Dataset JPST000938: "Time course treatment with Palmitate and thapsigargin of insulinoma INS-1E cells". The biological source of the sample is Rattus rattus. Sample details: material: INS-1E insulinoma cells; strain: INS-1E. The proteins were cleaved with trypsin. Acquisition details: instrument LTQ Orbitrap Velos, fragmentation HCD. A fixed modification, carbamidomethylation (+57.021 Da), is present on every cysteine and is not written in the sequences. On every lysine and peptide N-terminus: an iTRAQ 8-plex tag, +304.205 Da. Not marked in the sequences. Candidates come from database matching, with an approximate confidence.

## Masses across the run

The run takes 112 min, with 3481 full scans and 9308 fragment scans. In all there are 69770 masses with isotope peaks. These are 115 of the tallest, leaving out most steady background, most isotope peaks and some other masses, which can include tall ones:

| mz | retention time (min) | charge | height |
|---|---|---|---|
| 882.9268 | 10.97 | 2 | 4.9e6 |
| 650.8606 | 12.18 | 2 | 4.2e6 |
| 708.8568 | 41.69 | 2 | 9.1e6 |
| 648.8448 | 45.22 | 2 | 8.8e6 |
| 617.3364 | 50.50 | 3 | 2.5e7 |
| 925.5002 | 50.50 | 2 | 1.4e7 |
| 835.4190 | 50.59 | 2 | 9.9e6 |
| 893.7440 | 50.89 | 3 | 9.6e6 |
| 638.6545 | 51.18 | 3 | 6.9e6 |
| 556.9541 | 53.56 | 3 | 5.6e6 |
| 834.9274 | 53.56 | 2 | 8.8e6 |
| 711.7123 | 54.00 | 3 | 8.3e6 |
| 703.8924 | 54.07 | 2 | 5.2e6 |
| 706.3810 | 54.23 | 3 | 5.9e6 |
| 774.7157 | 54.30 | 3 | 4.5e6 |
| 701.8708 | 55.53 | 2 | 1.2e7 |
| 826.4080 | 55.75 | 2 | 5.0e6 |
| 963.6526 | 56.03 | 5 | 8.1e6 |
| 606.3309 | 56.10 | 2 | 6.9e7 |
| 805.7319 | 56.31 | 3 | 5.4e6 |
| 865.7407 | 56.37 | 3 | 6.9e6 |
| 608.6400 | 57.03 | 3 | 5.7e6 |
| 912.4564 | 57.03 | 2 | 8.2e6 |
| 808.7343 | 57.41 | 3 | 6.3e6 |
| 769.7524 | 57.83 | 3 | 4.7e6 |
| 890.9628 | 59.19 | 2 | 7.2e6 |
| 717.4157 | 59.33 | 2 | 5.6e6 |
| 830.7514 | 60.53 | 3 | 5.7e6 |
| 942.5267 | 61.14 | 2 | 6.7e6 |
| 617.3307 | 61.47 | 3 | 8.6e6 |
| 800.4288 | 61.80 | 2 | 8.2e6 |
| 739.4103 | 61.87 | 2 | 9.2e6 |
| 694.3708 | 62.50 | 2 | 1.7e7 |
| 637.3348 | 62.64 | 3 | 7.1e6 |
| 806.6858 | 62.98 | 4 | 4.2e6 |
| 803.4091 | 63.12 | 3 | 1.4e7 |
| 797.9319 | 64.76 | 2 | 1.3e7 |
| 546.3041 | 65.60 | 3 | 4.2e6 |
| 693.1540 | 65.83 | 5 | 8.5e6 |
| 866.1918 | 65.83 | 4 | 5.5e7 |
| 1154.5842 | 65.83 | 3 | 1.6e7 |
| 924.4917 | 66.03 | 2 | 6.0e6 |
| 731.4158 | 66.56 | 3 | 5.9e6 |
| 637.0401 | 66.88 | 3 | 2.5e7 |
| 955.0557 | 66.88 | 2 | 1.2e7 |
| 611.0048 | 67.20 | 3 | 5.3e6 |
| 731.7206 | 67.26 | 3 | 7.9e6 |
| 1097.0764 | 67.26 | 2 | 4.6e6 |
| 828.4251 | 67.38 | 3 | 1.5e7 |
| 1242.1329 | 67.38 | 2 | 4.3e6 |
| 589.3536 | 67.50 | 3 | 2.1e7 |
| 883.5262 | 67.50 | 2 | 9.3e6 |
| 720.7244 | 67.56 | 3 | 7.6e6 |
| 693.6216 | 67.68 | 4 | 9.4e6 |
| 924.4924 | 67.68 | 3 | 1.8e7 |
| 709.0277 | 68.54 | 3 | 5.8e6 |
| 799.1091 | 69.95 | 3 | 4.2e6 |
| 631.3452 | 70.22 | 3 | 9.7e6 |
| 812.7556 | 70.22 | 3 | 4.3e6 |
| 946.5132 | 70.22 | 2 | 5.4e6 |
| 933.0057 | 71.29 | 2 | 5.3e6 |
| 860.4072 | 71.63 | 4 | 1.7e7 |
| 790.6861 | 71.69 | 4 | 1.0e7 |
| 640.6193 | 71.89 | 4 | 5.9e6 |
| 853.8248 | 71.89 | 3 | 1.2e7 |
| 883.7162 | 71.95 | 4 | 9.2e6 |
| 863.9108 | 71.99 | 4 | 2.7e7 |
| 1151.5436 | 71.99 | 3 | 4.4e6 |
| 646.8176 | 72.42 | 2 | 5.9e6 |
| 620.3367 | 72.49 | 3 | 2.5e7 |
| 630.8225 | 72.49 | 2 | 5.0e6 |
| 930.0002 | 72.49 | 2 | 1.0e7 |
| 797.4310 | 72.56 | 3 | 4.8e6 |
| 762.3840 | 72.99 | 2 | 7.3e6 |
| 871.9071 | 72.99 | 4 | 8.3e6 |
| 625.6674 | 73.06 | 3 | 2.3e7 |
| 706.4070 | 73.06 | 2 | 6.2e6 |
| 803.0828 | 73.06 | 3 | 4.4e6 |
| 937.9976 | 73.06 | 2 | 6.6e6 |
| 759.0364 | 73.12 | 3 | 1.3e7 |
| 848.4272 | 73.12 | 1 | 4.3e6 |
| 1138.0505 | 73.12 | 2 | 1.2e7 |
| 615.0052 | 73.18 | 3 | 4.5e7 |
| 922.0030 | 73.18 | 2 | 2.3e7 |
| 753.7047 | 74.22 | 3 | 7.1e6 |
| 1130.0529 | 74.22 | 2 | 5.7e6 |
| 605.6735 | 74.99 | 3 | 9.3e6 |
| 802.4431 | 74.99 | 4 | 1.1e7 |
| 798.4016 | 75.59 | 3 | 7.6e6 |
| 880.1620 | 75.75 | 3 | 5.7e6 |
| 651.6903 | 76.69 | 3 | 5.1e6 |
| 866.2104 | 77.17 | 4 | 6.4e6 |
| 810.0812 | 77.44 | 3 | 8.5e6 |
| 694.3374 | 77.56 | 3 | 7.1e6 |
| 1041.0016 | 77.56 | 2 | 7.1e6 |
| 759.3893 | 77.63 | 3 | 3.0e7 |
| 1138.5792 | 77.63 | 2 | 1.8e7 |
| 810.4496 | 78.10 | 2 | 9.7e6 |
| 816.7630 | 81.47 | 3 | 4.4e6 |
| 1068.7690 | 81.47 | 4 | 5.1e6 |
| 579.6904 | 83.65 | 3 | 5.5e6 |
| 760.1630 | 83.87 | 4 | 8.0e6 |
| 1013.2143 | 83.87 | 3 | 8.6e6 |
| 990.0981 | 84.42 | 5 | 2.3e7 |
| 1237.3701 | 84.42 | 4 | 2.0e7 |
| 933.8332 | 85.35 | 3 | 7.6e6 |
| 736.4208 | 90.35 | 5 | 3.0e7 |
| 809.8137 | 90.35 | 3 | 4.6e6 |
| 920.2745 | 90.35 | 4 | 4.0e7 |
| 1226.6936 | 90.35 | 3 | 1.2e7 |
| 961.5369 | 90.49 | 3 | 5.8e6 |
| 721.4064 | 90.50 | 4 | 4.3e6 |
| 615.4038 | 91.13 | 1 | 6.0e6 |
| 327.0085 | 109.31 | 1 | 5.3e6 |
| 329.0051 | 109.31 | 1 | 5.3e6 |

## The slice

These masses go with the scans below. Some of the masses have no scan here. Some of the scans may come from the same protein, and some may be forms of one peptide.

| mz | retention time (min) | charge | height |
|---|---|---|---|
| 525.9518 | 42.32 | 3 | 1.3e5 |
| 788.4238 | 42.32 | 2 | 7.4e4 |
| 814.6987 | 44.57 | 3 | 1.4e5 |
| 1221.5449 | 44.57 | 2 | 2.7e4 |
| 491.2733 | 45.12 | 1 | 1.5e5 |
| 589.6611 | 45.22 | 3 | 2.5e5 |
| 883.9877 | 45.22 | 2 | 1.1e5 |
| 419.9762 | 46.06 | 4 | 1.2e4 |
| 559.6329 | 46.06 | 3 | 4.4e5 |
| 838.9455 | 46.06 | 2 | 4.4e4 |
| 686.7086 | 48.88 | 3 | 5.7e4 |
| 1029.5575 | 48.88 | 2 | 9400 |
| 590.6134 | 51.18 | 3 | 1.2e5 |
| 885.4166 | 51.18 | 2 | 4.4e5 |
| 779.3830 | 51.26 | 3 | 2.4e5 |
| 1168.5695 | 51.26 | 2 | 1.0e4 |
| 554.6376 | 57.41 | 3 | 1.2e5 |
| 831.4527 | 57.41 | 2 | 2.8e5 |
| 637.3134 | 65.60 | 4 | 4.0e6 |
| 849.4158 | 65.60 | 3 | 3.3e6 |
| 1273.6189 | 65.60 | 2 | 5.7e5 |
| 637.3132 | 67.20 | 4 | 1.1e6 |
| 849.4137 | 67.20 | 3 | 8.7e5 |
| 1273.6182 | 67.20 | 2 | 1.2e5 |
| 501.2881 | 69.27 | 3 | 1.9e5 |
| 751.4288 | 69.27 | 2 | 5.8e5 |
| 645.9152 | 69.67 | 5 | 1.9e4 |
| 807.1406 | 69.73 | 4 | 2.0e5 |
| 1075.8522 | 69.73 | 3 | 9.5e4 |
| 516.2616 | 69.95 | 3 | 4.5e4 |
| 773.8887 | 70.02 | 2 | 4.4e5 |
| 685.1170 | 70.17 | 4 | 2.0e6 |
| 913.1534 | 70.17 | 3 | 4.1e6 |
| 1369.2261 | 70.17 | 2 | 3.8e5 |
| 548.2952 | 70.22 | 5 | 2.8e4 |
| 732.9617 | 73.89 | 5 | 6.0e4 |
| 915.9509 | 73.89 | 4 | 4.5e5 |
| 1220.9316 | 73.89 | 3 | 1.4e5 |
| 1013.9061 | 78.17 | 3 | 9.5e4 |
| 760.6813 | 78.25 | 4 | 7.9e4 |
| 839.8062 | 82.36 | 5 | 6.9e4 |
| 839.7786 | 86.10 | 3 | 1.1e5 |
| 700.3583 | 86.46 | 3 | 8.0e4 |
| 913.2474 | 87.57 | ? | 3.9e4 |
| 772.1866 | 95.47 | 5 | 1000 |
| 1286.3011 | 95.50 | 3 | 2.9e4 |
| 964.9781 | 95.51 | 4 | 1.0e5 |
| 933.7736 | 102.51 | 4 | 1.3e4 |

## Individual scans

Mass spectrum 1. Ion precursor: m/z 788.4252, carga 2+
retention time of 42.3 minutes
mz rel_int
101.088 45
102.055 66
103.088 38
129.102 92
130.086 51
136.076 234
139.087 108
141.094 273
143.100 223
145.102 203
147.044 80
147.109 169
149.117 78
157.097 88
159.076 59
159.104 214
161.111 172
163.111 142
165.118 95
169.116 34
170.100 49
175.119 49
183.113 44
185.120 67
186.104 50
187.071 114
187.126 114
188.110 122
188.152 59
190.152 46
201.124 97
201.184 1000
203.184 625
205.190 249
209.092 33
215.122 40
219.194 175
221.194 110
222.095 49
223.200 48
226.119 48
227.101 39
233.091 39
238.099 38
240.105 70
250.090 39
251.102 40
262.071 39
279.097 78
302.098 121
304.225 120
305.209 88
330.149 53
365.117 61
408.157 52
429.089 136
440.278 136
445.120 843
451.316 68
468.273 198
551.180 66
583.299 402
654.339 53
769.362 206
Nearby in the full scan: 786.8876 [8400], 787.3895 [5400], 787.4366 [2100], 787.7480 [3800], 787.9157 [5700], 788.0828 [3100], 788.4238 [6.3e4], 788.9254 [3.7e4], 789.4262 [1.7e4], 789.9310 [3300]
Hits: {"YDADLENK": "firm, 99%"}
Source protein: Transgelin-3 (Tagln3, P37805, Rattus norvegicus)
Peak annotations:
E immonium: 102.055
Y immonium: 136.076
tag ion: 305.209
a1: 440.278
y1: 451.316
b1: 468.273
b2: 583.299
b3: 654.339
b4: 769.362

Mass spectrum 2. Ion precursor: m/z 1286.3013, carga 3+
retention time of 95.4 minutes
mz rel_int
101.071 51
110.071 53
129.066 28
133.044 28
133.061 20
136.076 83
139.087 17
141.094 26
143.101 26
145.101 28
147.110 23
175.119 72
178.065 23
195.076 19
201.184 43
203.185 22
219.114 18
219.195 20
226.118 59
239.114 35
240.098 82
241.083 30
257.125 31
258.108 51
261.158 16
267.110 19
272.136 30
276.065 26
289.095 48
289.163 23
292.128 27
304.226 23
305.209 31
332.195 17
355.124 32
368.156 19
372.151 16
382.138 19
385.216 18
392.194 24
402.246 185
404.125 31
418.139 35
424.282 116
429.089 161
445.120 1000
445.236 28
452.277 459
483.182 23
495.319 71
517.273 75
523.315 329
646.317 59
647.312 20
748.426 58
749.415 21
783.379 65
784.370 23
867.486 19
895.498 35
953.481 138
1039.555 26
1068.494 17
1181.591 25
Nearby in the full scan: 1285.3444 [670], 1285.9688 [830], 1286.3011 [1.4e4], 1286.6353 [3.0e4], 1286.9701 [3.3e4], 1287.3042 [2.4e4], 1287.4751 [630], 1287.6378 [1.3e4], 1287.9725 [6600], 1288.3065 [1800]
Hits: {"FAPQFSGYQQQDCQELLAFLLDGLHEDLNR": "good, 90%"}
Source protein: Ubiquitin carboxyl-terminal hydrolase 15 (Usp15, Q9R085, Rattus norvegicus)
Peak annotations:
Q immonium: 101.071
H immonium: 110.071
C(cam) immonium: 133.044
Y immonium: 136.076
y1: 175.119
internal AF: 219.114
internal PQ: 226.118
internal HE-CO: 239.114
internal QE-H2O: 240.098
internal QQ: 257.125
internal QE: 258.108
internal FL: 261.158
internal HE: 267.110
y2-NH3: 272.136
internal DC: 276.065
internal CQ: 289.095
y2: 289.163
internal YQ: 292.128
tag ion: 305.209
internal LAF: 332.195
internal QQD: 372.151
internal HED: 382.138
y3-NH3: 385.216
y6^2: 392.194
y3: 402.246
internal QDC: 404.125
internal CQE: 418.139
a1: 424.282
b1: 452.277
a2: 495.319
y4: 517.273
b2: 523.315
y5: 646.317
y5 M+1: 647.312
b4: 748.426
y6: 783.379
y6 M+1: 784.370
b5: 895.498
y8: 953.481
b7: 1039.555
y9: 1068.494
y10: 1181.591

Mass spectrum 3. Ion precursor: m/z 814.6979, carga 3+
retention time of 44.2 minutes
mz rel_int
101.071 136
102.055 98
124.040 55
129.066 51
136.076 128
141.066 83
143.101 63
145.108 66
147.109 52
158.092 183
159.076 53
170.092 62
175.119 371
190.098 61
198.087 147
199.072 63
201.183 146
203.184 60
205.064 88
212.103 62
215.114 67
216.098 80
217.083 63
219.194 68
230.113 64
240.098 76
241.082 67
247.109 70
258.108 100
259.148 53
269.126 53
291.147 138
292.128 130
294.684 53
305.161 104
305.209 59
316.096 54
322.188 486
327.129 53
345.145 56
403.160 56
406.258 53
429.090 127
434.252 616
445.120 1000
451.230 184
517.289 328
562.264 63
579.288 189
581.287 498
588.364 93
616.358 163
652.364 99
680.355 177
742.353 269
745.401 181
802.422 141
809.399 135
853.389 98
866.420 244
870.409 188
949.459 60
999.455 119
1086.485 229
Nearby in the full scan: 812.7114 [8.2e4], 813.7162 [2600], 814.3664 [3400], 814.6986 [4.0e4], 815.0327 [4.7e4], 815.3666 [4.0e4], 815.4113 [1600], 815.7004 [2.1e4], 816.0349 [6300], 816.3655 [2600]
Hits: {"EM(+15.99)VEGM(+15.99)GGTQSEQYQEFR": "firm, 99%"}
Source protein: Phosphatidylinositol 3-kinase catalytic subunit type 3 (Pik3c3, O88763, Rattus norvegicus)
Peak annotations:
Q immonium: 101.071
E immonium: 102.055
Y immonium: 136.076
internal GT-H2O: 141.066
y1-NH3: 158.092
internal GT: 159.076
y1: 175.119
internal QS-H2O: 198.087
internal SE-H2O: 199.072
internal GM(+15.99): 205.064
internal TQ-H2O: 212.103
internal QS: 216.098
internal SE: 217.083
internal TQ: 230.113
internal EQ-H2O: 240.098
internal M(+15.99)V: 247.109
internal EQ: 258.108
internal QY: 292.128
y2-NH3: 305.161
tag ion: 305.209
y2: 322.188
internal QSE-H2O: 327.129
internal QSE: 345.145
a1: 406.258
b1: 434.252
y3: 451.230
b2-CH4SO: 517.289
y4-NH3: 562.264
y4: 579.288
b2: 581.287
b3-CH4SO: 616.358
a3: 652.364
b3: 680.355
y5: 742.353
b4-CH4SO: 745.401
b5-CH4SO: 802.422
b4: 809.399
y6-NH3: 853.389
b5: 866.420
y6: 870.409
b6-CH4SO: 949.459
y7: 999.455
y8: 1086.485

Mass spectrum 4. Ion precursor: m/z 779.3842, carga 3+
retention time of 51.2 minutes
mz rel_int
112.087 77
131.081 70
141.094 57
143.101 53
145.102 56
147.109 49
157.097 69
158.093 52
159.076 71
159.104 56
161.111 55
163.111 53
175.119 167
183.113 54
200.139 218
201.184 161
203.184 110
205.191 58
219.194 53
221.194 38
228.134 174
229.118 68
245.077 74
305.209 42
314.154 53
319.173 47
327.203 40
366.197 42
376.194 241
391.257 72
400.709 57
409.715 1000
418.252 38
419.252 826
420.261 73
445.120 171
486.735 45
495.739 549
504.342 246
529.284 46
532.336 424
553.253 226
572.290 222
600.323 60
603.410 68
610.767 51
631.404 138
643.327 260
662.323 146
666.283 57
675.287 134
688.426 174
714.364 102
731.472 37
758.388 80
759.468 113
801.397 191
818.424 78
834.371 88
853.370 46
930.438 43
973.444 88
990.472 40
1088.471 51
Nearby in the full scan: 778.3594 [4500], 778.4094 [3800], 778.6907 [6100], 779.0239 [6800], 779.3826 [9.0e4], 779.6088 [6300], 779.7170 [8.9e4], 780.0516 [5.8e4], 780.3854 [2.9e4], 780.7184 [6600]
Hits: {"NLVGALDEDDGDSAAGRGSGR": "firm, 99%"}
Source protein: Sosondowah ankyrin repeat domain family member C (Sowahc, A0A8I5ZZT6, Rattus norvegicus)
Peak annotations:
R-NH3 immonium: 112.087
internal SA-CO: 131.081
internal VG: 157.097
y1-NH3: 158.093
internal SA: 159.076
y1: 175.119
internal VGA: 228.134
internal LD: 229.118
internal DE: 245.077
tag ion: 305.209
y3: 319.173
y8^2: 366.197
y4: 376.194
a1: 391.257
y9-H2O^2: 400.709
y9^2: 409.715
b1: 419.252
b1 M+1: 420.261
y11-H2O^2: 486.735
y11^2: 495.739
a2: 504.342
b2: 532.336
y12^2: 553.253
y6-NH3: 572.290
a3: 603.410
y13^2: 610.767
b3: 631.404
y7-NH3: 643.327
y14-H2O^2: 666.283
y14^2: 675.287
b4: 688.426
y8-NH3: 714.364
a5: 731.472
b5: 759.468
y9-NH3: 801.397
y9: 818.424
y18^2: 853.370
y11-NH3: 973.444
y11: 990.472
y12-NH3: 1088.471

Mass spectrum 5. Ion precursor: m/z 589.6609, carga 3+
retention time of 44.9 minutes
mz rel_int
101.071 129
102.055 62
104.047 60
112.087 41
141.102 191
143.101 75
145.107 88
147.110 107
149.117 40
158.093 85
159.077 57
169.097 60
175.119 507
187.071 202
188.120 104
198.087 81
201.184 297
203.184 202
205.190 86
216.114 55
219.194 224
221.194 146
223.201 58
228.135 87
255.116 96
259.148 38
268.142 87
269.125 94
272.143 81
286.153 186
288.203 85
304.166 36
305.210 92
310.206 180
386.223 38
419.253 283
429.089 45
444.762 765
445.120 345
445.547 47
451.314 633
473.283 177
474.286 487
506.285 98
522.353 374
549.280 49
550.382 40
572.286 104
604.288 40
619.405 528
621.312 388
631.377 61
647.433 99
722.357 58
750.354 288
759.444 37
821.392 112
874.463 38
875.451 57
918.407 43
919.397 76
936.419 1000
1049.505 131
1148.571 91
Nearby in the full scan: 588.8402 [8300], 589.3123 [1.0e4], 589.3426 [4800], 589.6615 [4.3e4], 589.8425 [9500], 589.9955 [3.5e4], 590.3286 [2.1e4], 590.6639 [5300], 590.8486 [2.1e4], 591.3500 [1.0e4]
Hits: {"NSDEADLVPAK": "firm, 99%"}
Source protein: Chromobox 1 (Cbx1, A0A8I5ZM96, Rattus norvegicus)
Peak annotations:
E immonium: 102.055
internal PA-CO: 141.102
internal AD-CO: 159.077
internal PA: 169.097
internal AD: 187.071
tag ion: 305.210
y3^2: 310.206
b1: 419.253
y1: 451.314
b2: 506.285
y2: 522.353
b3-NH3: 604.288
y3: 619.405
b3: 621.312
a4: 722.357
b4: 750.354
b5: 821.392
b6-H2O: 918.407
b6-NH3: 919.397
b6: 936.419
b7: 1049.505
b8: 1148.571

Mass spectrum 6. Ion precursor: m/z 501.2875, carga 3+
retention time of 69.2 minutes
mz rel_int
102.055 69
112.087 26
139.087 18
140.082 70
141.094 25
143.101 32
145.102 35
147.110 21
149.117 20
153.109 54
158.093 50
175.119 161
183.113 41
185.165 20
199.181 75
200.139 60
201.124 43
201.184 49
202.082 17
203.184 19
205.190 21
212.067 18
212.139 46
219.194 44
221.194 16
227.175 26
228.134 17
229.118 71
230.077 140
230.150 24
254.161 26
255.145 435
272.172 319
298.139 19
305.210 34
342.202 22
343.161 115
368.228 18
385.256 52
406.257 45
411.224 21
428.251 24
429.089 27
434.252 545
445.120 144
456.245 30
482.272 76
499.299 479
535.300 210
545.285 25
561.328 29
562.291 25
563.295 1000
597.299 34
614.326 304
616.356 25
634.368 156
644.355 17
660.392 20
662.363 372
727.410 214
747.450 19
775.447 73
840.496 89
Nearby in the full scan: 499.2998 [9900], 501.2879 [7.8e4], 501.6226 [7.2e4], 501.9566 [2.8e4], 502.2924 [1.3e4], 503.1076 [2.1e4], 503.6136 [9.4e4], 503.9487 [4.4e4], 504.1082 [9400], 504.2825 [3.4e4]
Hits: {"EEVLLDNIPR": "firm, 99%"}
Source protein: WASH complex subunit 5 (Washc5, A0A8I6AFP0, Rattus norvegicus)
Peak annotations:
E immonium: 102.055
R-NH3 immonium: 112.087
y1-NH3: 158.093
y1: 175.119
internal LL-CO: 199.181
internal NI-CO: 200.139
internal EV-CO: 201.124
internal DN-CO: 202.082
internal LL: 227.175
internal NI: 228.134
internal EV: 229.118
internal DN: 230.077
y2-H2O: 254.161
y2-NH3: 255.145
y2: 272.172
tag ion: 305.210
internal EVL: 342.202
internal LDN: 343.161
y3-NH3: 368.228
y3: 385.256
a1: 406.257
b1: 434.252
internal LLDN: 456.245
y4-NH3: 482.272
y4: 499.299
a2: 535.300
b2-H2O: 545.285
b2: 563.295
y5-NH3: 597.299
y5: 614.326
a3: 634.368
b3-H2O: 644.355
b3: 662.363
y6: 727.410
a4: 747.450
b4: 775.447
y7: 840.496

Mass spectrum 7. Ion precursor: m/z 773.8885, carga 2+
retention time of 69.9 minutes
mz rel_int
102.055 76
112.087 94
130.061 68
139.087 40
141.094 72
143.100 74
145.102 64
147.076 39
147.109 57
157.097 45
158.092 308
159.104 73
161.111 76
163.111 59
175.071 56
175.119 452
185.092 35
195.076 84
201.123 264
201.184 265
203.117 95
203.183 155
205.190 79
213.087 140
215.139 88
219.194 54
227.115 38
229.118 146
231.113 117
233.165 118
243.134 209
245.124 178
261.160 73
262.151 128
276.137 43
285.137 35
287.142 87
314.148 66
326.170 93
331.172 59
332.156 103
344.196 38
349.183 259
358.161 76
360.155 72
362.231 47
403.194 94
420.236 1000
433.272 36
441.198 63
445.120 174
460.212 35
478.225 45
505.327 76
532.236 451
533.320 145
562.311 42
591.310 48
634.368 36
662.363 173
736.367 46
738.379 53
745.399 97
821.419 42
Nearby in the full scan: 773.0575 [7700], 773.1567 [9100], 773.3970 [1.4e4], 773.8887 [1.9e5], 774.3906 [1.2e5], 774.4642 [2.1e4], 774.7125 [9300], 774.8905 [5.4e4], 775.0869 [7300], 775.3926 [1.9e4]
Hits: {"DIEM(+15.99)FLESSR": "firm, 99%"}
Source protein: Striatin-interacting protein 1 (Strip1, G3V8E2, Rattus norvegicus)
Peak annotations:
E immonium: 102.055
R-NH3 immonium: 112.087
internal SS-CO: 147.076
y1-NH3: 158.092
internal SS: 175.071
y1: 175.119
internal IE-CO: 215.139
internal FL-CO: 233.165
internal IE: 243.134
y2-NH3: 245.124
internal FL: 261.160
y2: 262.151
y3-H2O: 331.172
y3-NH3: 332.156
y3: 349.183
b1: 420.236
y4-H2O: 460.212
y4: 478.225
a2: 505.327
b2: 533.320
y5: 591.310
a3: 634.368
b3: 662.363
y6: 738.379
b4-CH4SO: 745.399
y7-CH4SO: 821.419

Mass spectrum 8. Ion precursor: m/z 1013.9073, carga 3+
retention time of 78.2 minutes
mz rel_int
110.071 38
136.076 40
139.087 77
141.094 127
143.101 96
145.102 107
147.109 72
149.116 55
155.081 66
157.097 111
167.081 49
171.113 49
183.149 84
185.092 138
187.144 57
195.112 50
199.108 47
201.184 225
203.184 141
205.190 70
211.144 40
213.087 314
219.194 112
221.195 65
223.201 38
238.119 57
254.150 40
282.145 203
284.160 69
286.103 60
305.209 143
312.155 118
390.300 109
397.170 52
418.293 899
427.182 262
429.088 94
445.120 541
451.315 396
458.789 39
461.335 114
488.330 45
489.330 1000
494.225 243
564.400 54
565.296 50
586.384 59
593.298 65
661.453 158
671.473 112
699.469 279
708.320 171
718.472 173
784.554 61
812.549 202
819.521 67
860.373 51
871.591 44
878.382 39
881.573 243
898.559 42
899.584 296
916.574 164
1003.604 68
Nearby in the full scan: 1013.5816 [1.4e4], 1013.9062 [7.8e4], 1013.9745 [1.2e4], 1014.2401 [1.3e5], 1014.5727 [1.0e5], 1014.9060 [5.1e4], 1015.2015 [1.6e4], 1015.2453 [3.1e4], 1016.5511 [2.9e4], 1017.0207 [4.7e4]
Hits: {"LAPLLSPPSPDVDSTLESPTGPLK": "firm, 99%"}
Source protein: Inner nuclear membrane protein Man1 (Lemd3, A0A8I6GK62, Rattus norvegicus)
Peak annotations:
internal GP: 155.081
internal SP-CO: 157.097
internal SP-H2O: 167.081
internal PT-CO: 171.113
internal PL-CO: 183.149
internal SP: 185.092
internal PP: 195.112
internal PT: 199.108
internal PL: 211.144
internal PD: 213.087
internal SPP: 282.145
tag ion: 305.209
internal PDV: 312.155
a1: 390.300
internal PSPD: 397.170
b1: 418.293
internal PDVD: 427.182
y1: 451.315
y6^2: 458.789
a2: 461.335
b2: 489.330
internal PPSPD: 494.225
y2: 564.400
b3: 586.384
internal PPSPDV: 593.298
y3: 661.453
a4: 671.473
b4: 699.469
y4: 718.472
a5: 784.554
b5: 812.549
y5: 819.521
a6: 871.591
b6-H2O: 881.573
y6-H2O: 898.559
b6: 899.584
y6: 916.574
y7: 1003.604

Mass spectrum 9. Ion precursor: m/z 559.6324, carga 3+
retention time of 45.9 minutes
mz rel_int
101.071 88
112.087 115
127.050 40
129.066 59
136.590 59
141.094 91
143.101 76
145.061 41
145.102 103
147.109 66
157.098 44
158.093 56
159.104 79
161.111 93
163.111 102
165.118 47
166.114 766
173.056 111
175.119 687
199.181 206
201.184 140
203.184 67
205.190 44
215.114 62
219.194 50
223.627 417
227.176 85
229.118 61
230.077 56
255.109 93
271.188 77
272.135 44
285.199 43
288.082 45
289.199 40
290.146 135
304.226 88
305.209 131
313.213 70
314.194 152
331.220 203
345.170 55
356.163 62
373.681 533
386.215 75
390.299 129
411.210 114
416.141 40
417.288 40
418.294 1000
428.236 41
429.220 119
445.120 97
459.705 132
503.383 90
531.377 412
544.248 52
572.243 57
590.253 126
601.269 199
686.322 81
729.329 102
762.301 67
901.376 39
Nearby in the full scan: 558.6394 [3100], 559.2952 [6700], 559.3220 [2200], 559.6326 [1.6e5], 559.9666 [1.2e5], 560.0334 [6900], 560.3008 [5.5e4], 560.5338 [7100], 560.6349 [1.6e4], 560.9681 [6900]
Hits: {"LLIDGDGAGDDRR": "firm, 99%"}
Source protein: THO complex subunit 7 (Thoc7, A0A8I6ABD9, Rattus norvegicus)
Peak annotations:
internal GA-CO: 101.071
R-NH3 immonium: 112.087
internal GA: 129.066
internal DG-CO: 145.061
y1-NH3: 158.093
y2^2: 166.114
internal DG: 173.056
y1: 175.119
internal LI-CO: 199.181
y3-NH3^2: 215.114
y3^2: 223.627
internal LI: 227.176
internal ID: 229.118
internal GDG: 230.077
y4-H2O^2: 272.135
internal DGD: 288.082
tag ion: 305.209
y2-H2O: 313.213
y2-NH3: 314.194
y2: 331.220
y6^2: 345.170
y7^2: 373.681
a1: 390.299
b1: 418.294
y3-H2O: 428.236
y3-NH3: 429.220
y9^2: 459.705
a2: 503.383
b2: 531.377
y4-NH3: 544.248
y5-NH3: 601.269
y7-NH3: 729.329
y9-NH3: 901.376

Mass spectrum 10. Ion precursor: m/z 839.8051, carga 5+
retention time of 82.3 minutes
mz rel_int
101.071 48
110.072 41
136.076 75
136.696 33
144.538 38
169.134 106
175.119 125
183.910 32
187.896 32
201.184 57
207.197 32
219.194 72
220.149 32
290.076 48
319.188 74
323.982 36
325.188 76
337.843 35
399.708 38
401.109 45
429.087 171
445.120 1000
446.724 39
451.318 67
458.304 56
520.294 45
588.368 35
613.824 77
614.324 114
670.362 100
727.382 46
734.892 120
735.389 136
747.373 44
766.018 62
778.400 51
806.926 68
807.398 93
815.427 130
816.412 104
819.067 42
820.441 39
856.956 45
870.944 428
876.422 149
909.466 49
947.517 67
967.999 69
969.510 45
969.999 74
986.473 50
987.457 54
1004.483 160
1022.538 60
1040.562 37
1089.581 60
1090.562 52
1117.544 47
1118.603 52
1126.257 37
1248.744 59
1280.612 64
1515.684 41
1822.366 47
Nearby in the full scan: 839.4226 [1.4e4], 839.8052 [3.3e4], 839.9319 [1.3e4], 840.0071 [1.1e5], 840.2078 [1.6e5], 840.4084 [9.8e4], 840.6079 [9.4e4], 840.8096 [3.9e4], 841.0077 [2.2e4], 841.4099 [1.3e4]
Hits: {"NTLQADAAHLESGQPVQCESDVIM(+15.99)YIQECEGLIR": "firm, 99%"}
Source protein: Microtubule-actin cross-linking factor 1 (Macf1, D3ZHV2, Rattus norvegicus)
Peak annotations:
Q immonium: 101.071
H immonium: 110.072
Y immonium: 136.076
y1: 175.119
internal QPV: 325.188
y4: 458.304
b2: 520.294
b9^2: 613.824
b9^2 M+1: 614.324
b10^2: 670.362
b11^2: 734.892
b11^2 M+1: 735.389
y6: 747.373
b12^2: 778.400
b13^2: 806.926
b5-NH3: 815.427
y13^2: 820.441
b14^2: 870.944
y7: 876.422
b6: 947.517
y8-H2O: 986.473
y8-NH3: 987.457
y8: 1004.483
b8: 1089.581
y9: 1117.544
y10: 1280.612

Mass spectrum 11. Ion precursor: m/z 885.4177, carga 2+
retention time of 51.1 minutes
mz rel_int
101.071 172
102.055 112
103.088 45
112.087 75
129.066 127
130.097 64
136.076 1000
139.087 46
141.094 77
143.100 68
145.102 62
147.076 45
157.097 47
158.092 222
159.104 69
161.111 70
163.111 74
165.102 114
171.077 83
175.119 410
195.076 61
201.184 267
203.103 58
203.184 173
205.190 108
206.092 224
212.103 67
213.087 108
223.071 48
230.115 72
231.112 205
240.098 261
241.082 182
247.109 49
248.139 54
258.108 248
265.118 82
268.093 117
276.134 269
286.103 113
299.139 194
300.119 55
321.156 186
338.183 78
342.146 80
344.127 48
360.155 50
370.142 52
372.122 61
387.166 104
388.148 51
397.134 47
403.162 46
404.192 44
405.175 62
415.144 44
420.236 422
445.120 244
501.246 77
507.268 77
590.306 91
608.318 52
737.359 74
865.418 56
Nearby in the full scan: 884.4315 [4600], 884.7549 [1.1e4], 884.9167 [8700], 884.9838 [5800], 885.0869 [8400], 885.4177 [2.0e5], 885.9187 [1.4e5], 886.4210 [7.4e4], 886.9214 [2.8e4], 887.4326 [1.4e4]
Hits: {"DSTEQFQEYYR": "firm, 99%"}
Source protein: WD repeat domain 47 (Wdr47, G3V9M3, Rattus norvegicus)
Peak annotations:
Q immonium: 101.071
E immonium: 102.055
R-NH3 immonium: 112.087
Y immonium: 136.076
y1-NH3: 158.092
y1: 175.119
y2-NH3: 321.156
y2: 338.183
internal EQF-H2O: 387.166
internal QFQ: 404.192
internal EQF: 405.175
b1: 420.236
y3: 501.246
b2: 507.268
b3-H2O: 590.306
b3: 608.318
b4: 737.359
b5: 865.418

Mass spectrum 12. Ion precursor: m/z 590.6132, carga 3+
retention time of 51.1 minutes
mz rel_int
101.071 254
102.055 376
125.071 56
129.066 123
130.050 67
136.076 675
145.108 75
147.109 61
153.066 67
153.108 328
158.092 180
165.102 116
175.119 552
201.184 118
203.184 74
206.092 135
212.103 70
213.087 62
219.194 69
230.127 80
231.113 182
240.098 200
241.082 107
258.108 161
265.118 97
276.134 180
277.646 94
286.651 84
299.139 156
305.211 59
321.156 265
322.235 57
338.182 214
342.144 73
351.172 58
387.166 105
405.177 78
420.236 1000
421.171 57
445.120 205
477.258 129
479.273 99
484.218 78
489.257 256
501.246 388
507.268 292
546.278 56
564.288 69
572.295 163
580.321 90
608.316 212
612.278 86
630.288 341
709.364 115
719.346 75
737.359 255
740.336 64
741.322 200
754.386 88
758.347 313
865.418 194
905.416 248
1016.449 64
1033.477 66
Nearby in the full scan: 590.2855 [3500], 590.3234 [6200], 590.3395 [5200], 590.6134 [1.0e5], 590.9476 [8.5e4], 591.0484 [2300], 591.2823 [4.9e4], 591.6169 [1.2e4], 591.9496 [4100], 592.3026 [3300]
Same neutral mass as scan 11, at another charge and at about the same time. Recurring here: that scan's b1, b2, b3, b4, b5, y1, y2 and y3.
Hits: {"DSTEQFQEYYR": "firm, 99%"}
Source protein: WD repeat domain 47 (Wdr47, G3V9M3, Rattus norvegicus)
Peak annotations:
Q immonium: 101.071
E immonium: 102.055
Y immonium: 136.076
y1-NH3: 158.092
y1: 175.119
internal EQ-H2O: 240.098
internal EQ: 258.108
internal QF: 276.134
tag ion: 305.211
y2-NH3: 321.156
y2: 338.182
internal EQF-H2O: 387.166
internal EQF: 405.177
b1: 420.236
internal QEY: 421.171
a2: 479.273
y3-NH3: 484.218
b2-H2O: 489.257
y3: 501.246
b2: 507.268
a3: 580.321
b3: 608.316
y4-H2O: 612.278
y4: 630.288
a4: 709.364
b4-H2O: 719.346
b4: 737.359
y5-H2O: 740.336
y5-NH3: 741.322
y5: 758.347
b5: 865.418
y6: 905.416
y7-NH3: 1016.449
y7: 1033.477

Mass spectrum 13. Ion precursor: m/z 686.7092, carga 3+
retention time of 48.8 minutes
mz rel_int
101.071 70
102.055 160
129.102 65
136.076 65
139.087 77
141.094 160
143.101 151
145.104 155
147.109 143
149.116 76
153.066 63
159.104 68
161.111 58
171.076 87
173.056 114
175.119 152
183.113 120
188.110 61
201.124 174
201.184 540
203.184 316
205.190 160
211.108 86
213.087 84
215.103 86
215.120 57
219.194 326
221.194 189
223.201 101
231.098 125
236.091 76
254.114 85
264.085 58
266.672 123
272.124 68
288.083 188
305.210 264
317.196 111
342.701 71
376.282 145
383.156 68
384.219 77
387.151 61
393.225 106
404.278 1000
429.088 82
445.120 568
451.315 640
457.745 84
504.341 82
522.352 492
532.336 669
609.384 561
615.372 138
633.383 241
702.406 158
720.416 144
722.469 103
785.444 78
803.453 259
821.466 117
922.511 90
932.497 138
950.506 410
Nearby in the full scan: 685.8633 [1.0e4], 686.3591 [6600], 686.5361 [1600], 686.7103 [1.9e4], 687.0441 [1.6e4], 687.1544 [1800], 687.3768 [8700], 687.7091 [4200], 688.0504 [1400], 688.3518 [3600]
Hits: {"VQTSTEVDGDLSAK": "firm, 99%"}
Source protein: Myosin IXb (Myo9b, A0ABK0LIG1, Rattus norvegicus)
Peak annotations:
Q immonium: 101.071
E immonium: 102.055
internal DG: 173.056
internal LS-H2O: 183.113
internal LS: 201.124
internal TE-H2O: 213.087
internal VD: 215.103
internal TE: 231.098
internal VDG: 272.124
internal DGD: 288.083
tag ion: 305.210
a1: 376.282
internal VDGD: 387.151
b1: 404.278
y1: 451.315
a2: 504.341
y2: 522.352
b2: 532.336
y3: 609.384
b3-H2O: 615.372
b3: 633.383
b4-H2O: 702.406
b4: 720.416
y4: 722.469
b5-H2O: 803.453
b5: 821.466
a6: 922.511
b6-H2O: 932.497
b6: 950.506

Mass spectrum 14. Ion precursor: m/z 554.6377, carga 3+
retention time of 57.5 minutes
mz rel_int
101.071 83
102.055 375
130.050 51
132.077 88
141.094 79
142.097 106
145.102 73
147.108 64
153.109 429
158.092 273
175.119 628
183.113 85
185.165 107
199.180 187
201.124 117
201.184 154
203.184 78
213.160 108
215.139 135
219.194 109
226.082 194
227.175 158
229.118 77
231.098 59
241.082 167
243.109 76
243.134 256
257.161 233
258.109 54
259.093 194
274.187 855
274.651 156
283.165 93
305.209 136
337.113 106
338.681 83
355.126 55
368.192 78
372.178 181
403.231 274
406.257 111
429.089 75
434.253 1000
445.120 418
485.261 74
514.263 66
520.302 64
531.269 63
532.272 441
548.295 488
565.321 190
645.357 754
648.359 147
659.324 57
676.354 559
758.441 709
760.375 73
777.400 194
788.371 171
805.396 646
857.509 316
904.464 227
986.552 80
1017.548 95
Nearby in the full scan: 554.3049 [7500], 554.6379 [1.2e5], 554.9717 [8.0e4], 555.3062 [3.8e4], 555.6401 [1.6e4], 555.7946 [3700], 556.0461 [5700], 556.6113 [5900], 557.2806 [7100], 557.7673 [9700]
Hits: {"ENQEVILEEVR": "firm, 99%"}
Source protein: Sortilin-related receptor (Sorl1, P0DSP1, Rattus norvegicus)
Peak annotations:
Q immonium: 101.071
E immonium: 102.055
y1-NH3: 158.092
y1: 175.119
internal VI-CO: 185.165
internal IL-CO: 199.180
internal EV-CO: 201.124
internal VI: 213.160
internal LE-CO: 215.139
internal IL: 227.175
internal EV: 229.118
internal EE-CO: 231.098
internal EE-H2O: 241.082
internal NQ: 243.109
internal LE: 243.134
y2-NH3: 257.161
internal QE: 258.109
internal EE: 259.093
y2: 274.187
tag ion: 305.209
internal LEE: 372.178
y3: 403.231
a1: 406.257
b1: 434.253
y8-NH3^2: 485.261
y4-H2O: 514.263
a2: 520.302
b2-NH3: 531.269
y4: 532.272
b2: 548.295
y5: 645.357
a3: 648.359
b3-NH3: 659.324
b3: 676.354
y6: 758.441
a4: 777.400
b4-NH3: 788.371
b4: 805.396
y7: 857.509
b5: 904.464
y8: 986.552
b6: 1017.548

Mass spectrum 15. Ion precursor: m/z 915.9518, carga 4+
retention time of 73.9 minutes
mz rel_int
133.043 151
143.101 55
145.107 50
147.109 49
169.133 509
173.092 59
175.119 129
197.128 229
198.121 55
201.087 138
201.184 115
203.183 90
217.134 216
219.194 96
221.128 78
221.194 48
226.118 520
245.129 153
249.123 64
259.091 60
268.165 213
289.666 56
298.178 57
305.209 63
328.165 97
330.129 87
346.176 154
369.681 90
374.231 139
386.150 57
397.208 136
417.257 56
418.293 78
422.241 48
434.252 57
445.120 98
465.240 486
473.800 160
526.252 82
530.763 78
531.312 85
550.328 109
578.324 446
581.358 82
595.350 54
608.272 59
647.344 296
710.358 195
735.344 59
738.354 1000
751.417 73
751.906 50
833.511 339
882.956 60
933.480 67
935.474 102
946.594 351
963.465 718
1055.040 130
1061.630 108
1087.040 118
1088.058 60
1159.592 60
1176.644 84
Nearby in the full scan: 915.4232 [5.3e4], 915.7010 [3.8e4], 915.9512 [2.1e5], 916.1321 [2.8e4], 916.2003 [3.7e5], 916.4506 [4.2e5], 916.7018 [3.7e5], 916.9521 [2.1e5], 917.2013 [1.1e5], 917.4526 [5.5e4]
Hits: {"CLCPQPVAEEPFTFDM(+15.99)ELDDLPKER": "good, 85%", "CLCPQPVAEEP(+15.99)FTFDMELDDLPKER": "speculative, 5%"}
The site of the modification is ambiguous.
Source protein: Isoform 2 of Mitogen-activated protein kinase 3 (Mapk3, P21708-2, Rattus norvegicus)
Peak annotations (best match):
C(cam) immonium: 133.043
internal PV-CO: 169.133
internal AE-CO: 173.092
y1: 175.119
internal PV: 197.128
internal PQ-CO: 198.121
internal AE: 201.087
internal PF-CO: 217.134
internal FT-CO: 221.128
internal PQ: 226.118
internal PF: 245.129
internal FT: 249.123
internal EE: 259.091
internal PVA: 268.165
tag ion: 305.209
internal PFT-H2O: 328.165
internal AEE: 330.129
internal PFT: 346.176
internal CPQ: 386.150
internal PVAE: 397.208
y4^2: 417.257
internal PQPV: 422.241
b1: 465.240
y5^2: 473.800
internal PVAEE: 526.252
y6^2: 531.312
a2: 550.328
b2: 578.324
internal PFTFD: 608.272
a3: 710.358
b3: 738.354
y4: 833.511
a5: 935.474
y5: 946.594
b5: 963.465
y15-CH4SO^2: 1055.040
y6: 1061.630
y15^2: 1087.040
b7: 1159.592
y7: 1176.644

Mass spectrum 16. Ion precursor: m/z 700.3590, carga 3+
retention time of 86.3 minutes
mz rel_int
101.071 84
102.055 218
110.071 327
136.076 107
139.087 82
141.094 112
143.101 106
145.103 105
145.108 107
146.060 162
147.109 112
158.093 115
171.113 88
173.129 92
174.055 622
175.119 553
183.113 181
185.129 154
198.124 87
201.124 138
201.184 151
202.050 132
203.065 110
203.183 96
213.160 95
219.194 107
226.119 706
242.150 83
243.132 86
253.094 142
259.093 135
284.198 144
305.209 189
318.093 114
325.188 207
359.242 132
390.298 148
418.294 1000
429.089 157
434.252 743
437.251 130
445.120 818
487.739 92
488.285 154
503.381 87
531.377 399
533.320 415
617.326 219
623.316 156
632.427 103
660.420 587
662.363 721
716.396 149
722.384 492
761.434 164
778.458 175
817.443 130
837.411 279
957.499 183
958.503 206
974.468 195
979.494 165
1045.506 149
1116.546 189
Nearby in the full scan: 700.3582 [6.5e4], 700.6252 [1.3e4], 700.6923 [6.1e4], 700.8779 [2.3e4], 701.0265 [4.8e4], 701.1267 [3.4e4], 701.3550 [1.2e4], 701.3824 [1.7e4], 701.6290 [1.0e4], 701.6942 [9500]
Hits: unassigned

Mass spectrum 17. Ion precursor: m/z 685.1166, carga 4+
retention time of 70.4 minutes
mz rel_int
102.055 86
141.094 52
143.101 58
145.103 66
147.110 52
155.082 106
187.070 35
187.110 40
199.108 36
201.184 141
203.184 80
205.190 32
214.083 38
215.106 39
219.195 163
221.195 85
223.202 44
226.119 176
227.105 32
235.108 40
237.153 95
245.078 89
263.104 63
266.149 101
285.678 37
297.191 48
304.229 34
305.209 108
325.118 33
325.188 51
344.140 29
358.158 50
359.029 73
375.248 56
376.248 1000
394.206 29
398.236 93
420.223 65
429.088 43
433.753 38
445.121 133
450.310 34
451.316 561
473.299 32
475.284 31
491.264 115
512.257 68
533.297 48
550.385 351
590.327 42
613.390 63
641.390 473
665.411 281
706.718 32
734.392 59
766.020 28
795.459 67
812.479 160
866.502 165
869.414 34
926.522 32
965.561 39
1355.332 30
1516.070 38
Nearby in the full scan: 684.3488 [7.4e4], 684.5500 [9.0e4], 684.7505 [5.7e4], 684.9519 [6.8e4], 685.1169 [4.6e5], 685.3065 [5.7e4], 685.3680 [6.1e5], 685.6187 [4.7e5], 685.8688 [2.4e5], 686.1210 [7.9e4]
Hits: {"APPAPGAVSGSSGEVDELFDVK": "good, 90%"}
Source protein: Coatomer subunit epsilon (Cope, A6KA59, Rattus norvegicus)
Peak annotations:
E immonium: 102.055
internal PG: 155.082
internal GE: 187.070
internal VS: 187.110
internal APG: 226.119
internal FD-CO: 235.108
internal DE: 245.078
internal FD: 263.104
internal PPA: 266.149
tag ion: 305.209
internal PGAV: 325.188
internal EVD: 344.140
internal DEL: 358.158
b1: 376.248
internal PAPGA: 394.206
internal PPAPG: 420.223
y1: 451.316
b2: 473.299
internal PPAPGA: 491.264
y2: 550.385
a4: 613.390
b4: 641.390
y3: 665.411
b6: 795.459
y4: 812.479
b7: 866.502
b8: 965.561

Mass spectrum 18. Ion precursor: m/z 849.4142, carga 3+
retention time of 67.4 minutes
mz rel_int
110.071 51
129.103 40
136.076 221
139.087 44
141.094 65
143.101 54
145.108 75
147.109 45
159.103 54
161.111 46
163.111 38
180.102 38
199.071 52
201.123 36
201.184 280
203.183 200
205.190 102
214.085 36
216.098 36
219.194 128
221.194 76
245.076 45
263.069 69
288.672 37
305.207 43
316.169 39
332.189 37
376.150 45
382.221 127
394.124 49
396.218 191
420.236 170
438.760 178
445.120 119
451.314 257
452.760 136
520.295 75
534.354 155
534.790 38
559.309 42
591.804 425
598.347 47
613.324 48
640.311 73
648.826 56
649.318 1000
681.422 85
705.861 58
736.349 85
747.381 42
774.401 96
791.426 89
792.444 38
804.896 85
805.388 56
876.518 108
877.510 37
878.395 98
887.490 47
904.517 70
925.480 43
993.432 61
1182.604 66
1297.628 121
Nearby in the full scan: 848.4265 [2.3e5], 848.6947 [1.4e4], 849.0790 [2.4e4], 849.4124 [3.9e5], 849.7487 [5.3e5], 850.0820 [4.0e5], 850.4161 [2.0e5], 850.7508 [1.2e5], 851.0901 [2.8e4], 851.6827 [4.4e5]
Hits: {"DRSQLYDDLM(+15.99)DEFM(+15.99)K": "firm, 99%"}
Source protein: Malic enzyme (Me2, A0A0G2K502, Rattus norvegicus)
Peak annotations:
Y immonium: 136.076
internal SQ: 216.098
internal DE: 245.076
internal M(+15.99)D: 263.069
b2^2: 288.672
tag ion: 305.207
b3^2: 332.189
internal DLM(+15.99): 376.150
internal YDD: 394.124
b4^2: 396.218
b1: 420.236
y1: 451.314
b5^2: 452.760
y2-CH4SO: 534.354
b2-NH3: 559.309
b7^2: 591.804
y2: 598.347
b8-H2O^2: 640.311
b8^2: 649.318
y3-CH4SO: 681.422
b9^2: 705.861
b4-NH3: 774.401
b4: 791.426
a5: 876.518
a5 M+1: 877.510
y11^2: 878.395
b5-NH3: 887.490
b5: 904.517
y5-CH4SO: 925.480
b7: 1182.604
b8: 1297.628

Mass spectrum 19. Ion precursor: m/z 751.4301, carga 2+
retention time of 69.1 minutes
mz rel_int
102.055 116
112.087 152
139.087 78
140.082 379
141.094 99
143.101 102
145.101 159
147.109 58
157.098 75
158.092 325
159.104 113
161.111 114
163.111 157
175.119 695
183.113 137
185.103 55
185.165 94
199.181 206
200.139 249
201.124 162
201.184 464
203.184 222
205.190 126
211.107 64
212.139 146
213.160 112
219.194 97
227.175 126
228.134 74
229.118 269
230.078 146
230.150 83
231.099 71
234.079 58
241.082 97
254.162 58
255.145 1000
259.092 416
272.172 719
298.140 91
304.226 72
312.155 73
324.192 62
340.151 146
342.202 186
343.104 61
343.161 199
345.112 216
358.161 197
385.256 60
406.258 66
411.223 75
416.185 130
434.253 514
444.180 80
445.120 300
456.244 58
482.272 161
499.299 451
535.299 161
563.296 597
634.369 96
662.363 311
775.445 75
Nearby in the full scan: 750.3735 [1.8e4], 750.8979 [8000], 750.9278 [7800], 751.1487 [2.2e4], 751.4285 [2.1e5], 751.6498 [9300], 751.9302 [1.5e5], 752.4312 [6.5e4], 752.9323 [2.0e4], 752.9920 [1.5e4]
Same neutral mass as scan 6, at another charge and at about the same time. Recurring here: that scan's b1, b2, b3, b4, y1, y2, y3 and y4.
Hits: {"EEVLLDNIPR": "firm, 99%"}
Source protein: WASH complex subunit 5 (Washc5, A0A8I6AFP0, Rattus norvegicus)
Peak annotations:
E immonium: 102.055
R-NH3 immonium: 112.087
y1-NH3: 158.092
y1: 175.119
internal VL-CO: 185.165
internal LL-CO: 199.181
internal NI-CO: 200.139
internal EV-CO: 201.124
internal EV-H2O: 211.107
internal VL: 213.160
internal LL: 227.175
internal NI: 228.134
internal EV: 229.118
internal DN: 230.078
y2-H2O: 254.162
y2-NH3: 255.145
y2: 272.172
internal EVL-H2O: 324.192
internal EVL: 342.202
internal LDN: 343.161
y3: 385.256
a1: 406.258
b1: 434.253
internal LLDN: 456.244
y4-NH3: 482.272
y4: 499.299
a2: 535.299
b2: 563.296
a3: 634.369
b3: 662.363
b4: 775.445

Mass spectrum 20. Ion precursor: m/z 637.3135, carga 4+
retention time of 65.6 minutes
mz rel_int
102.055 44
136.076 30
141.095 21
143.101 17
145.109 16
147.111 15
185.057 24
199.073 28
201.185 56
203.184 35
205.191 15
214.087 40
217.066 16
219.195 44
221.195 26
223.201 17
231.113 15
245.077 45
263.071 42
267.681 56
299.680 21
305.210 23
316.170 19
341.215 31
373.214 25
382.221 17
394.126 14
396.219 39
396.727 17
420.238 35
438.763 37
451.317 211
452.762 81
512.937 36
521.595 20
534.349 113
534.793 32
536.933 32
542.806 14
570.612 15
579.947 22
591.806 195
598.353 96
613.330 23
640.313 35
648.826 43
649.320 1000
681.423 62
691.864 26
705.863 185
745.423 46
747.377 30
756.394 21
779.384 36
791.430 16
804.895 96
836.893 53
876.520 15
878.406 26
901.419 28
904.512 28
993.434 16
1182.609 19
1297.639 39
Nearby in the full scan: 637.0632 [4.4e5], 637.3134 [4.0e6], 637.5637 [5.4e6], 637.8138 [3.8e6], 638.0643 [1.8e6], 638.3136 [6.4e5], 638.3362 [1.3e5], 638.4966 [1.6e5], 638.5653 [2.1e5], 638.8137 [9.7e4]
The same neutral mass as scan 18, in a different charge state, but 2 min earlier. Recurring here: that scan's b7, b7^2, b8, b8^2, b9^2, y1, y2 and y11^2.
Hits: {"DRSQLYDDLM(+15.99)DEFM(+15.99)K": "firm, 99%"}
Source protein: Malic enzyme (Me2, A0A0G2K502, Rattus norvegicus)
Peak annotations:
E immonium: 102.055
Y immonium: 136.076
internal DE: 245.077
internal M(+15.99)D: 263.071
y2-CH4SO^2: 267.681
y2^2: 299.680
tag ion: 305.210
y3-CH4SO^2: 341.215
y3^2: 373.214
internal YDD: 394.126
b4^2: 396.219
b4^2 M+1: 396.727
b1: 420.238
y1: 451.317
b5^2: 452.762
y2-CH4SO: 534.349
b7^2: 591.806
y2: 598.353
b8-H2O^2: 640.313
b8^2: 649.320
y3-CH4SO: 681.423
b9^2: 705.863
y3: 745.423
b10^2: 779.384
b4: 791.430
b11^2: 836.893
a5: 876.520
y11^2: 878.406
b12^2: 901.419
b5: 904.512
b7: 1182.609
b8: 1297.639

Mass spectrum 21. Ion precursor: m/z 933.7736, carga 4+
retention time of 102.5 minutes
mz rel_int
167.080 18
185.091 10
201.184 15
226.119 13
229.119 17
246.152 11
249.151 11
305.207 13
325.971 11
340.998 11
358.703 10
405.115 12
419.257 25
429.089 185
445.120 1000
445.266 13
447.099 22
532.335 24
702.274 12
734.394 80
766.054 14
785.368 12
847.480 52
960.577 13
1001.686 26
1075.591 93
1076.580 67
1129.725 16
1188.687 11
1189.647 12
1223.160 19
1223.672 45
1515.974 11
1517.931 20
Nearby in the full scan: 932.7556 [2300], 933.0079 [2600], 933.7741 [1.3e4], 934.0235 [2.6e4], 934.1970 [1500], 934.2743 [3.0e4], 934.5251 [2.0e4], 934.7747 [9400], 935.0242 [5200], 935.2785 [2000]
Hits: {"NLSDLIDLVPSLCEDLLSSVDQPLKIAR": "good, 90%"}
Source protein: F-actin-capping protein subunit beta (Capzb, Q5XI32, Rattus norvegicus)
Peak annotations:
y2: 246.152
tag ion: 305.207
b1: 419.257
b2: 532.335
internal PSLCED: 702.274
b4: 734.394
b5: 847.480
b6: 960.577
y6: 1001.686
b7: 1075.591
b7 M+1: 1076.580
y7: 1129.725
b8: 1188.687
y19^2: 1223.160
y19^2 M+1: 1223.672
y11: 1517.931

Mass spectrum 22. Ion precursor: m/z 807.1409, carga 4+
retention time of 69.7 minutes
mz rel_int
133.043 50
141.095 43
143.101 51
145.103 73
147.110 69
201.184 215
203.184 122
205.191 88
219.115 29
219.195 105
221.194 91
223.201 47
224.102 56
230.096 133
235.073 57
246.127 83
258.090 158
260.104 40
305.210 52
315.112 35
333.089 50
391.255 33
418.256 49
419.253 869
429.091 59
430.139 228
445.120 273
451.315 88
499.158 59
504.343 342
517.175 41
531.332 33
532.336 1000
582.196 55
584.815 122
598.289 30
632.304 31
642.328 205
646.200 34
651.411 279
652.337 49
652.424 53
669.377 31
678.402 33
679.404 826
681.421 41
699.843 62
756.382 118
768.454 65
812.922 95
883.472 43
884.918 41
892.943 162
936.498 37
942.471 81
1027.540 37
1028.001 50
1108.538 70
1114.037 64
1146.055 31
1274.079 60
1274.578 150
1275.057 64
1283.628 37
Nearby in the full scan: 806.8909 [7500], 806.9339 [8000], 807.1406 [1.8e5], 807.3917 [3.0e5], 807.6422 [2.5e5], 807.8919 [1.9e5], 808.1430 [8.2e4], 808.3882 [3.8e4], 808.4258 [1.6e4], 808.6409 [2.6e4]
Hits: {"NLFPCGDSM(+15.99)VCIIDDREDVW(+31.99)K": "good, 90%"}
Source protein: RNA polymerase II subunit A C-terminal domain phosphatase (Ctdp1, A0A0G2K0J7, Rattus norvegicus)
Peak annotations:
C(cam) immonium: 133.043
internal PC-CO: 230.096
internal SM(+15.99): 235.073
internal PC: 258.090
internal VC: 260.104
tag ion: 305.210
internal PCG: 315.112
internal CGD: 333.089
a1: 391.255
b1: 419.253
internal PCGD: 430.139
y1: 451.315
a2: 504.343
internal PCGDS: 517.175
b2: 532.336
y6^2: 584.815
y7^2: 642.328
a3: 651.411
a3 M+1: 652.424
y2: 669.377
b3: 679.404
y8^2: 699.843
y9^2: 756.382
y3: 768.454
y10^2: 812.922
y4: 883.472
y11^2: 892.943
b5: 936.498
y12^2: 942.471
b7: 1108.538
y18^2: 1274.079
y18^2 M+1: 1274.578
y7: 1283.628

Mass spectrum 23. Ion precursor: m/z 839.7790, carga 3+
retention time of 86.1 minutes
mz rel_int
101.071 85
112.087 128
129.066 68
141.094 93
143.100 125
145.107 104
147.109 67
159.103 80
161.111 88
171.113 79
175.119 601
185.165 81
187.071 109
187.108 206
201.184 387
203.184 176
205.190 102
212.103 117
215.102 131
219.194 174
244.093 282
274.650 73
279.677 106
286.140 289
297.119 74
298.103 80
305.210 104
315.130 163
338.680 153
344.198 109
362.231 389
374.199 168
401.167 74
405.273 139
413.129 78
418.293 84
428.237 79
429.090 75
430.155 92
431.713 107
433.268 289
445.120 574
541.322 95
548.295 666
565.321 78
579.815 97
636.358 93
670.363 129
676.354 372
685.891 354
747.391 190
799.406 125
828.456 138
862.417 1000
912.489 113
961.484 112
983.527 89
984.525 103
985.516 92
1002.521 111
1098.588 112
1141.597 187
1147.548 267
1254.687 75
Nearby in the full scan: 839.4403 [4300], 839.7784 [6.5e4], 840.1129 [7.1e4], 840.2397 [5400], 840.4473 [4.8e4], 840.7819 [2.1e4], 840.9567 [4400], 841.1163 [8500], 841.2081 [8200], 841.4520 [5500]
Hits: {"GADQADVADVLGTALEELNRR": "firm, 99%"}
Source protein: Hexosyltransferase (Chpf, F7F860, Rattus norvegicus)
Peak annotations:
Q immonium: 101.071
R-NH3 immonium: 112.087
internal VA: 171.113
y1: 175.119
internal AD: 187.071
internal DV-CO: 187.108
internal DV: 215.102
internal DQ: 244.093
y4^2: 279.677
internal ADV: 286.140
tag ion: 305.210
internal ADQ: 315.130
y5^2: 344.198
b1: 362.231
internal DVAD: 401.167
a2: 405.273
y3-NH3: 428.237
internal DQAD: 430.155
b2: 433.268
y4-NH3: 541.322
b3: 548.295
y10^2: 579.815
y11^2: 636.358
y5-NH3: 670.363
b4: 676.354
y12^2: 685.891
b5: 747.391
y6-NH3: 799.406
y15^2: 828.456
b6: 862.417
y7-NH3: 912.489
b7: 961.484
y8-NH3: 983.527
y8-NH3 M+1: 984.525
y18^2: 985.516
y10-NH3: 1141.597
b9: 1147.548
y11-NH3: 1254.687

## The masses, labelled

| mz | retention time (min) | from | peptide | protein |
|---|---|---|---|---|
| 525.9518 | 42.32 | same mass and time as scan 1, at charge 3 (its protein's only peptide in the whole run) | YDADLENK | Tagln3 (rests on one peptide) |
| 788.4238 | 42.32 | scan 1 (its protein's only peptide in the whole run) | YDADLENK | Tagln3 (rests on one peptide) |
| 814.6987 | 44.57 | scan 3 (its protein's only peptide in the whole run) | EM(+15.99)VEGM(+15.99)GGTQSEQYQEFR | Pik3c3 (rests on one peptide) |
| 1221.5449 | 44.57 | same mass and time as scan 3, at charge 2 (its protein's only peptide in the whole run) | EM(+15.99)VEGM(+15.99)GGTQSEQYQEFR | Pik3c3 (rests on one peptide) |
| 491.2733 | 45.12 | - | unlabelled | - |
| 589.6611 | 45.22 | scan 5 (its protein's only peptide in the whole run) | NSDEADLVPAK | Cbx1 (rests on one peptide) |
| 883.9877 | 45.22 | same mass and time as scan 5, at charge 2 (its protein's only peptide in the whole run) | NSDEADLVPAK | Cbx1 (rests on one peptide) |
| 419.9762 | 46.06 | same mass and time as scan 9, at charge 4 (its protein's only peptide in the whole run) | LLIDGDGAGDDRR | Thoc7 (rests on one peptide) |
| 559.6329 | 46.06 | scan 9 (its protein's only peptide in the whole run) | LLIDGDGAGDDRR | Thoc7 (rests on one peptide) |
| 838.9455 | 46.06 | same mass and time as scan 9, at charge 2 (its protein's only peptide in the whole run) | LLIDGDGAGDDRR | Thoc7 (rests on one peptide) |
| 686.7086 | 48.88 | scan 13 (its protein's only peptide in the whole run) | VQTSTEVDGDLSAK | Myo9b (rests on one peptide) |
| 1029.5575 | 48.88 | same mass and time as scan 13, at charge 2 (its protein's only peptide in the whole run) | VQTSTEVDGDLSAK | Myo9b (rests on one peptide) |
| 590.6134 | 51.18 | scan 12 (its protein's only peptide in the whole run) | DSTEQFQEYYR | Wdr47 (rests on one peptide) |
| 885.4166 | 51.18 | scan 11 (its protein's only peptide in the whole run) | DSTEQFQEYYR | Wdr47 (rests on one peptide) |
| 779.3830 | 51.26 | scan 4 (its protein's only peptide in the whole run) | NLVGALDEDDGDSAAGRGSGR | Sowahc (rests on one peptide) |
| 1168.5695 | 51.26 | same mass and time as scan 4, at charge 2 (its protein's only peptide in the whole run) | NLVGALDEDDGDSAAGRGSGR | Sowahc (rests on one peptide) |
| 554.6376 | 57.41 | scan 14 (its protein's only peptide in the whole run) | ENQEVILEEVR | Sorl1 (rests on one peptide) |
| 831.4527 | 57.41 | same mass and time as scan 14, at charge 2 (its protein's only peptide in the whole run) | ENQEVILEEVR | Sorl1 (rests on one peptide) |
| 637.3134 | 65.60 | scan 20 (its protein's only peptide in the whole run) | DRSQLYDDLM(+15.99)DEFM(+15.99)K | Me2 (rests on one peptide) |
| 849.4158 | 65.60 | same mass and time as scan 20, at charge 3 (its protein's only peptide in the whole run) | DRSQLYDDLM(+15.99)DEFM(+15.99)K | Me2 (rests on one peptide) |
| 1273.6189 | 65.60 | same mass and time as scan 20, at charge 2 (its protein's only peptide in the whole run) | DRSQLYDDLM(+15.99)DEFM(+15.99)K | Me2 (rests on one peptide) |
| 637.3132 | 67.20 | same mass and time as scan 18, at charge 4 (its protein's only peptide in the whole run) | DRSQLYDDLM(+15.99)DEFM(+15.99)K | Me2 (rests on one peptide) |
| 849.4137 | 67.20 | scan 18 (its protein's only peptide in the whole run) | DRSQLYDDLM(+15.99)DEFM(+15.99)K | Me2 (rests on one peptide) |
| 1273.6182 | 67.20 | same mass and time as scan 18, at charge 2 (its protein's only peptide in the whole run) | DRSQLYDDLM(+15.99)DEFM(+15.99)K | Me2 (rests on one peptide) |
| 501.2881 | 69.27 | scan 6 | EEVLLDNIPR | Washc5 |
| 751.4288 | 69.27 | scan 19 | EEVLLDNIPR | Washc5 |
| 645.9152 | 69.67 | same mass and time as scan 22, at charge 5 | NLFPCGDSM(+15.99)VCIIDDREDVW(+31.99)K | Ctdp1 |
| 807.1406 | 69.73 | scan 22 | NLFPCGDSM(+15.99)VCIIDDREDVW(+31.99)K | Ctdp1 |
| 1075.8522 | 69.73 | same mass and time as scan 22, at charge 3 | NLFPCGDSM(+15.99)VCIIDDREDVW(+31.99)K | Ctdp1 |
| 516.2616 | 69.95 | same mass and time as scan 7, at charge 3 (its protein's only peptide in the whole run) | DIEM(+15.99)FLESSR | Strip1 (rests on one peptide) |
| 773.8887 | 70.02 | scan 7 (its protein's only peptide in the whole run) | DIEM(+15.99)FLESSR | Strip1 (rests on one peptide) |
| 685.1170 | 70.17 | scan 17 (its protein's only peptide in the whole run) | APPAPGAVSGSSGEVDELFDVK | Cope (rests on one peptide) |
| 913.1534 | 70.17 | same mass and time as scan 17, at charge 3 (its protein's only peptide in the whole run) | APPAPGAVSGSSGEVDELFDVK | Cope (rests on one peptide) |
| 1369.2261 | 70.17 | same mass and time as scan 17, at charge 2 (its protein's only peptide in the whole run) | APPAPGAVSGSSGEVDELFDVK | Cope (rests on one peptide) |
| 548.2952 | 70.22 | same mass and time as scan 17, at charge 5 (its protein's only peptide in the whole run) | APPAPGAVSGSSGEVDELFDVK | Cope (rests on one peptide) |
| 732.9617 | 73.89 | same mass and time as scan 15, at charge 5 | CLCPQPVAEEPFTFDM(+15.99)ELDDLPKER (site uncertain) | Mapk3 |
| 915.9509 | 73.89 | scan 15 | CLCPQPVAEEPFTFDM(+15.99)ELDDLPKER (site uncertain) | Mapk3 |
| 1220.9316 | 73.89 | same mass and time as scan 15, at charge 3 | CLCPQPVAEEPFTFDM(+15.99)ELDDLPKER (site uncertain) | Mapk3 |
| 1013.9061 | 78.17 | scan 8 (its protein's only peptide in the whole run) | LAPLLSPPSPDVDSTLESPTGPLK | Lemd3 (rests on one peptide) |
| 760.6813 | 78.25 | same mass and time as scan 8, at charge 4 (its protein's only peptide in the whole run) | LAPLLSPPSPDVDSTLESPTGPLK | Lemd3 (rests on one peptide) |
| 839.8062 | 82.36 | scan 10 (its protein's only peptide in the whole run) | NTLQADAAHLESGQPVQCESDVIM(+15.99)YIQECEGLIR | Macf1 (rests on one peptide) |
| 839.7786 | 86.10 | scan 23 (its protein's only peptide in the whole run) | GADQADVADVLGTALEELNRR | Chpf (rests on one peptide) |
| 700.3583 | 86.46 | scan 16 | unlabelled | - |
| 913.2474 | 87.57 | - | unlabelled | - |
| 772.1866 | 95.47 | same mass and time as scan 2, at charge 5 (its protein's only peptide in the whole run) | FAPQFSGYQQQDCQELLAFLLDGLHEDLNR | Usp15 (rests on one peptide) |
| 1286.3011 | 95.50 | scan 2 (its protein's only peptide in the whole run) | FAPQFSGYQQQDCQELLAFLLDGLHEDLNR | Usp15 (rests on one peptide) |
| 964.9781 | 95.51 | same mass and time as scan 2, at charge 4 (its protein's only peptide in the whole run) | FAPQFSGYQQQDCQELLAFLLDGLHEDLNR | Usp15 (rests on one peptide) |
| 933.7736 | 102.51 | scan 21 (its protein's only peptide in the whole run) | NLSDLIDLVPSLCEDLLSSVDQPLKIAR | Capzb (rests on one peptide) |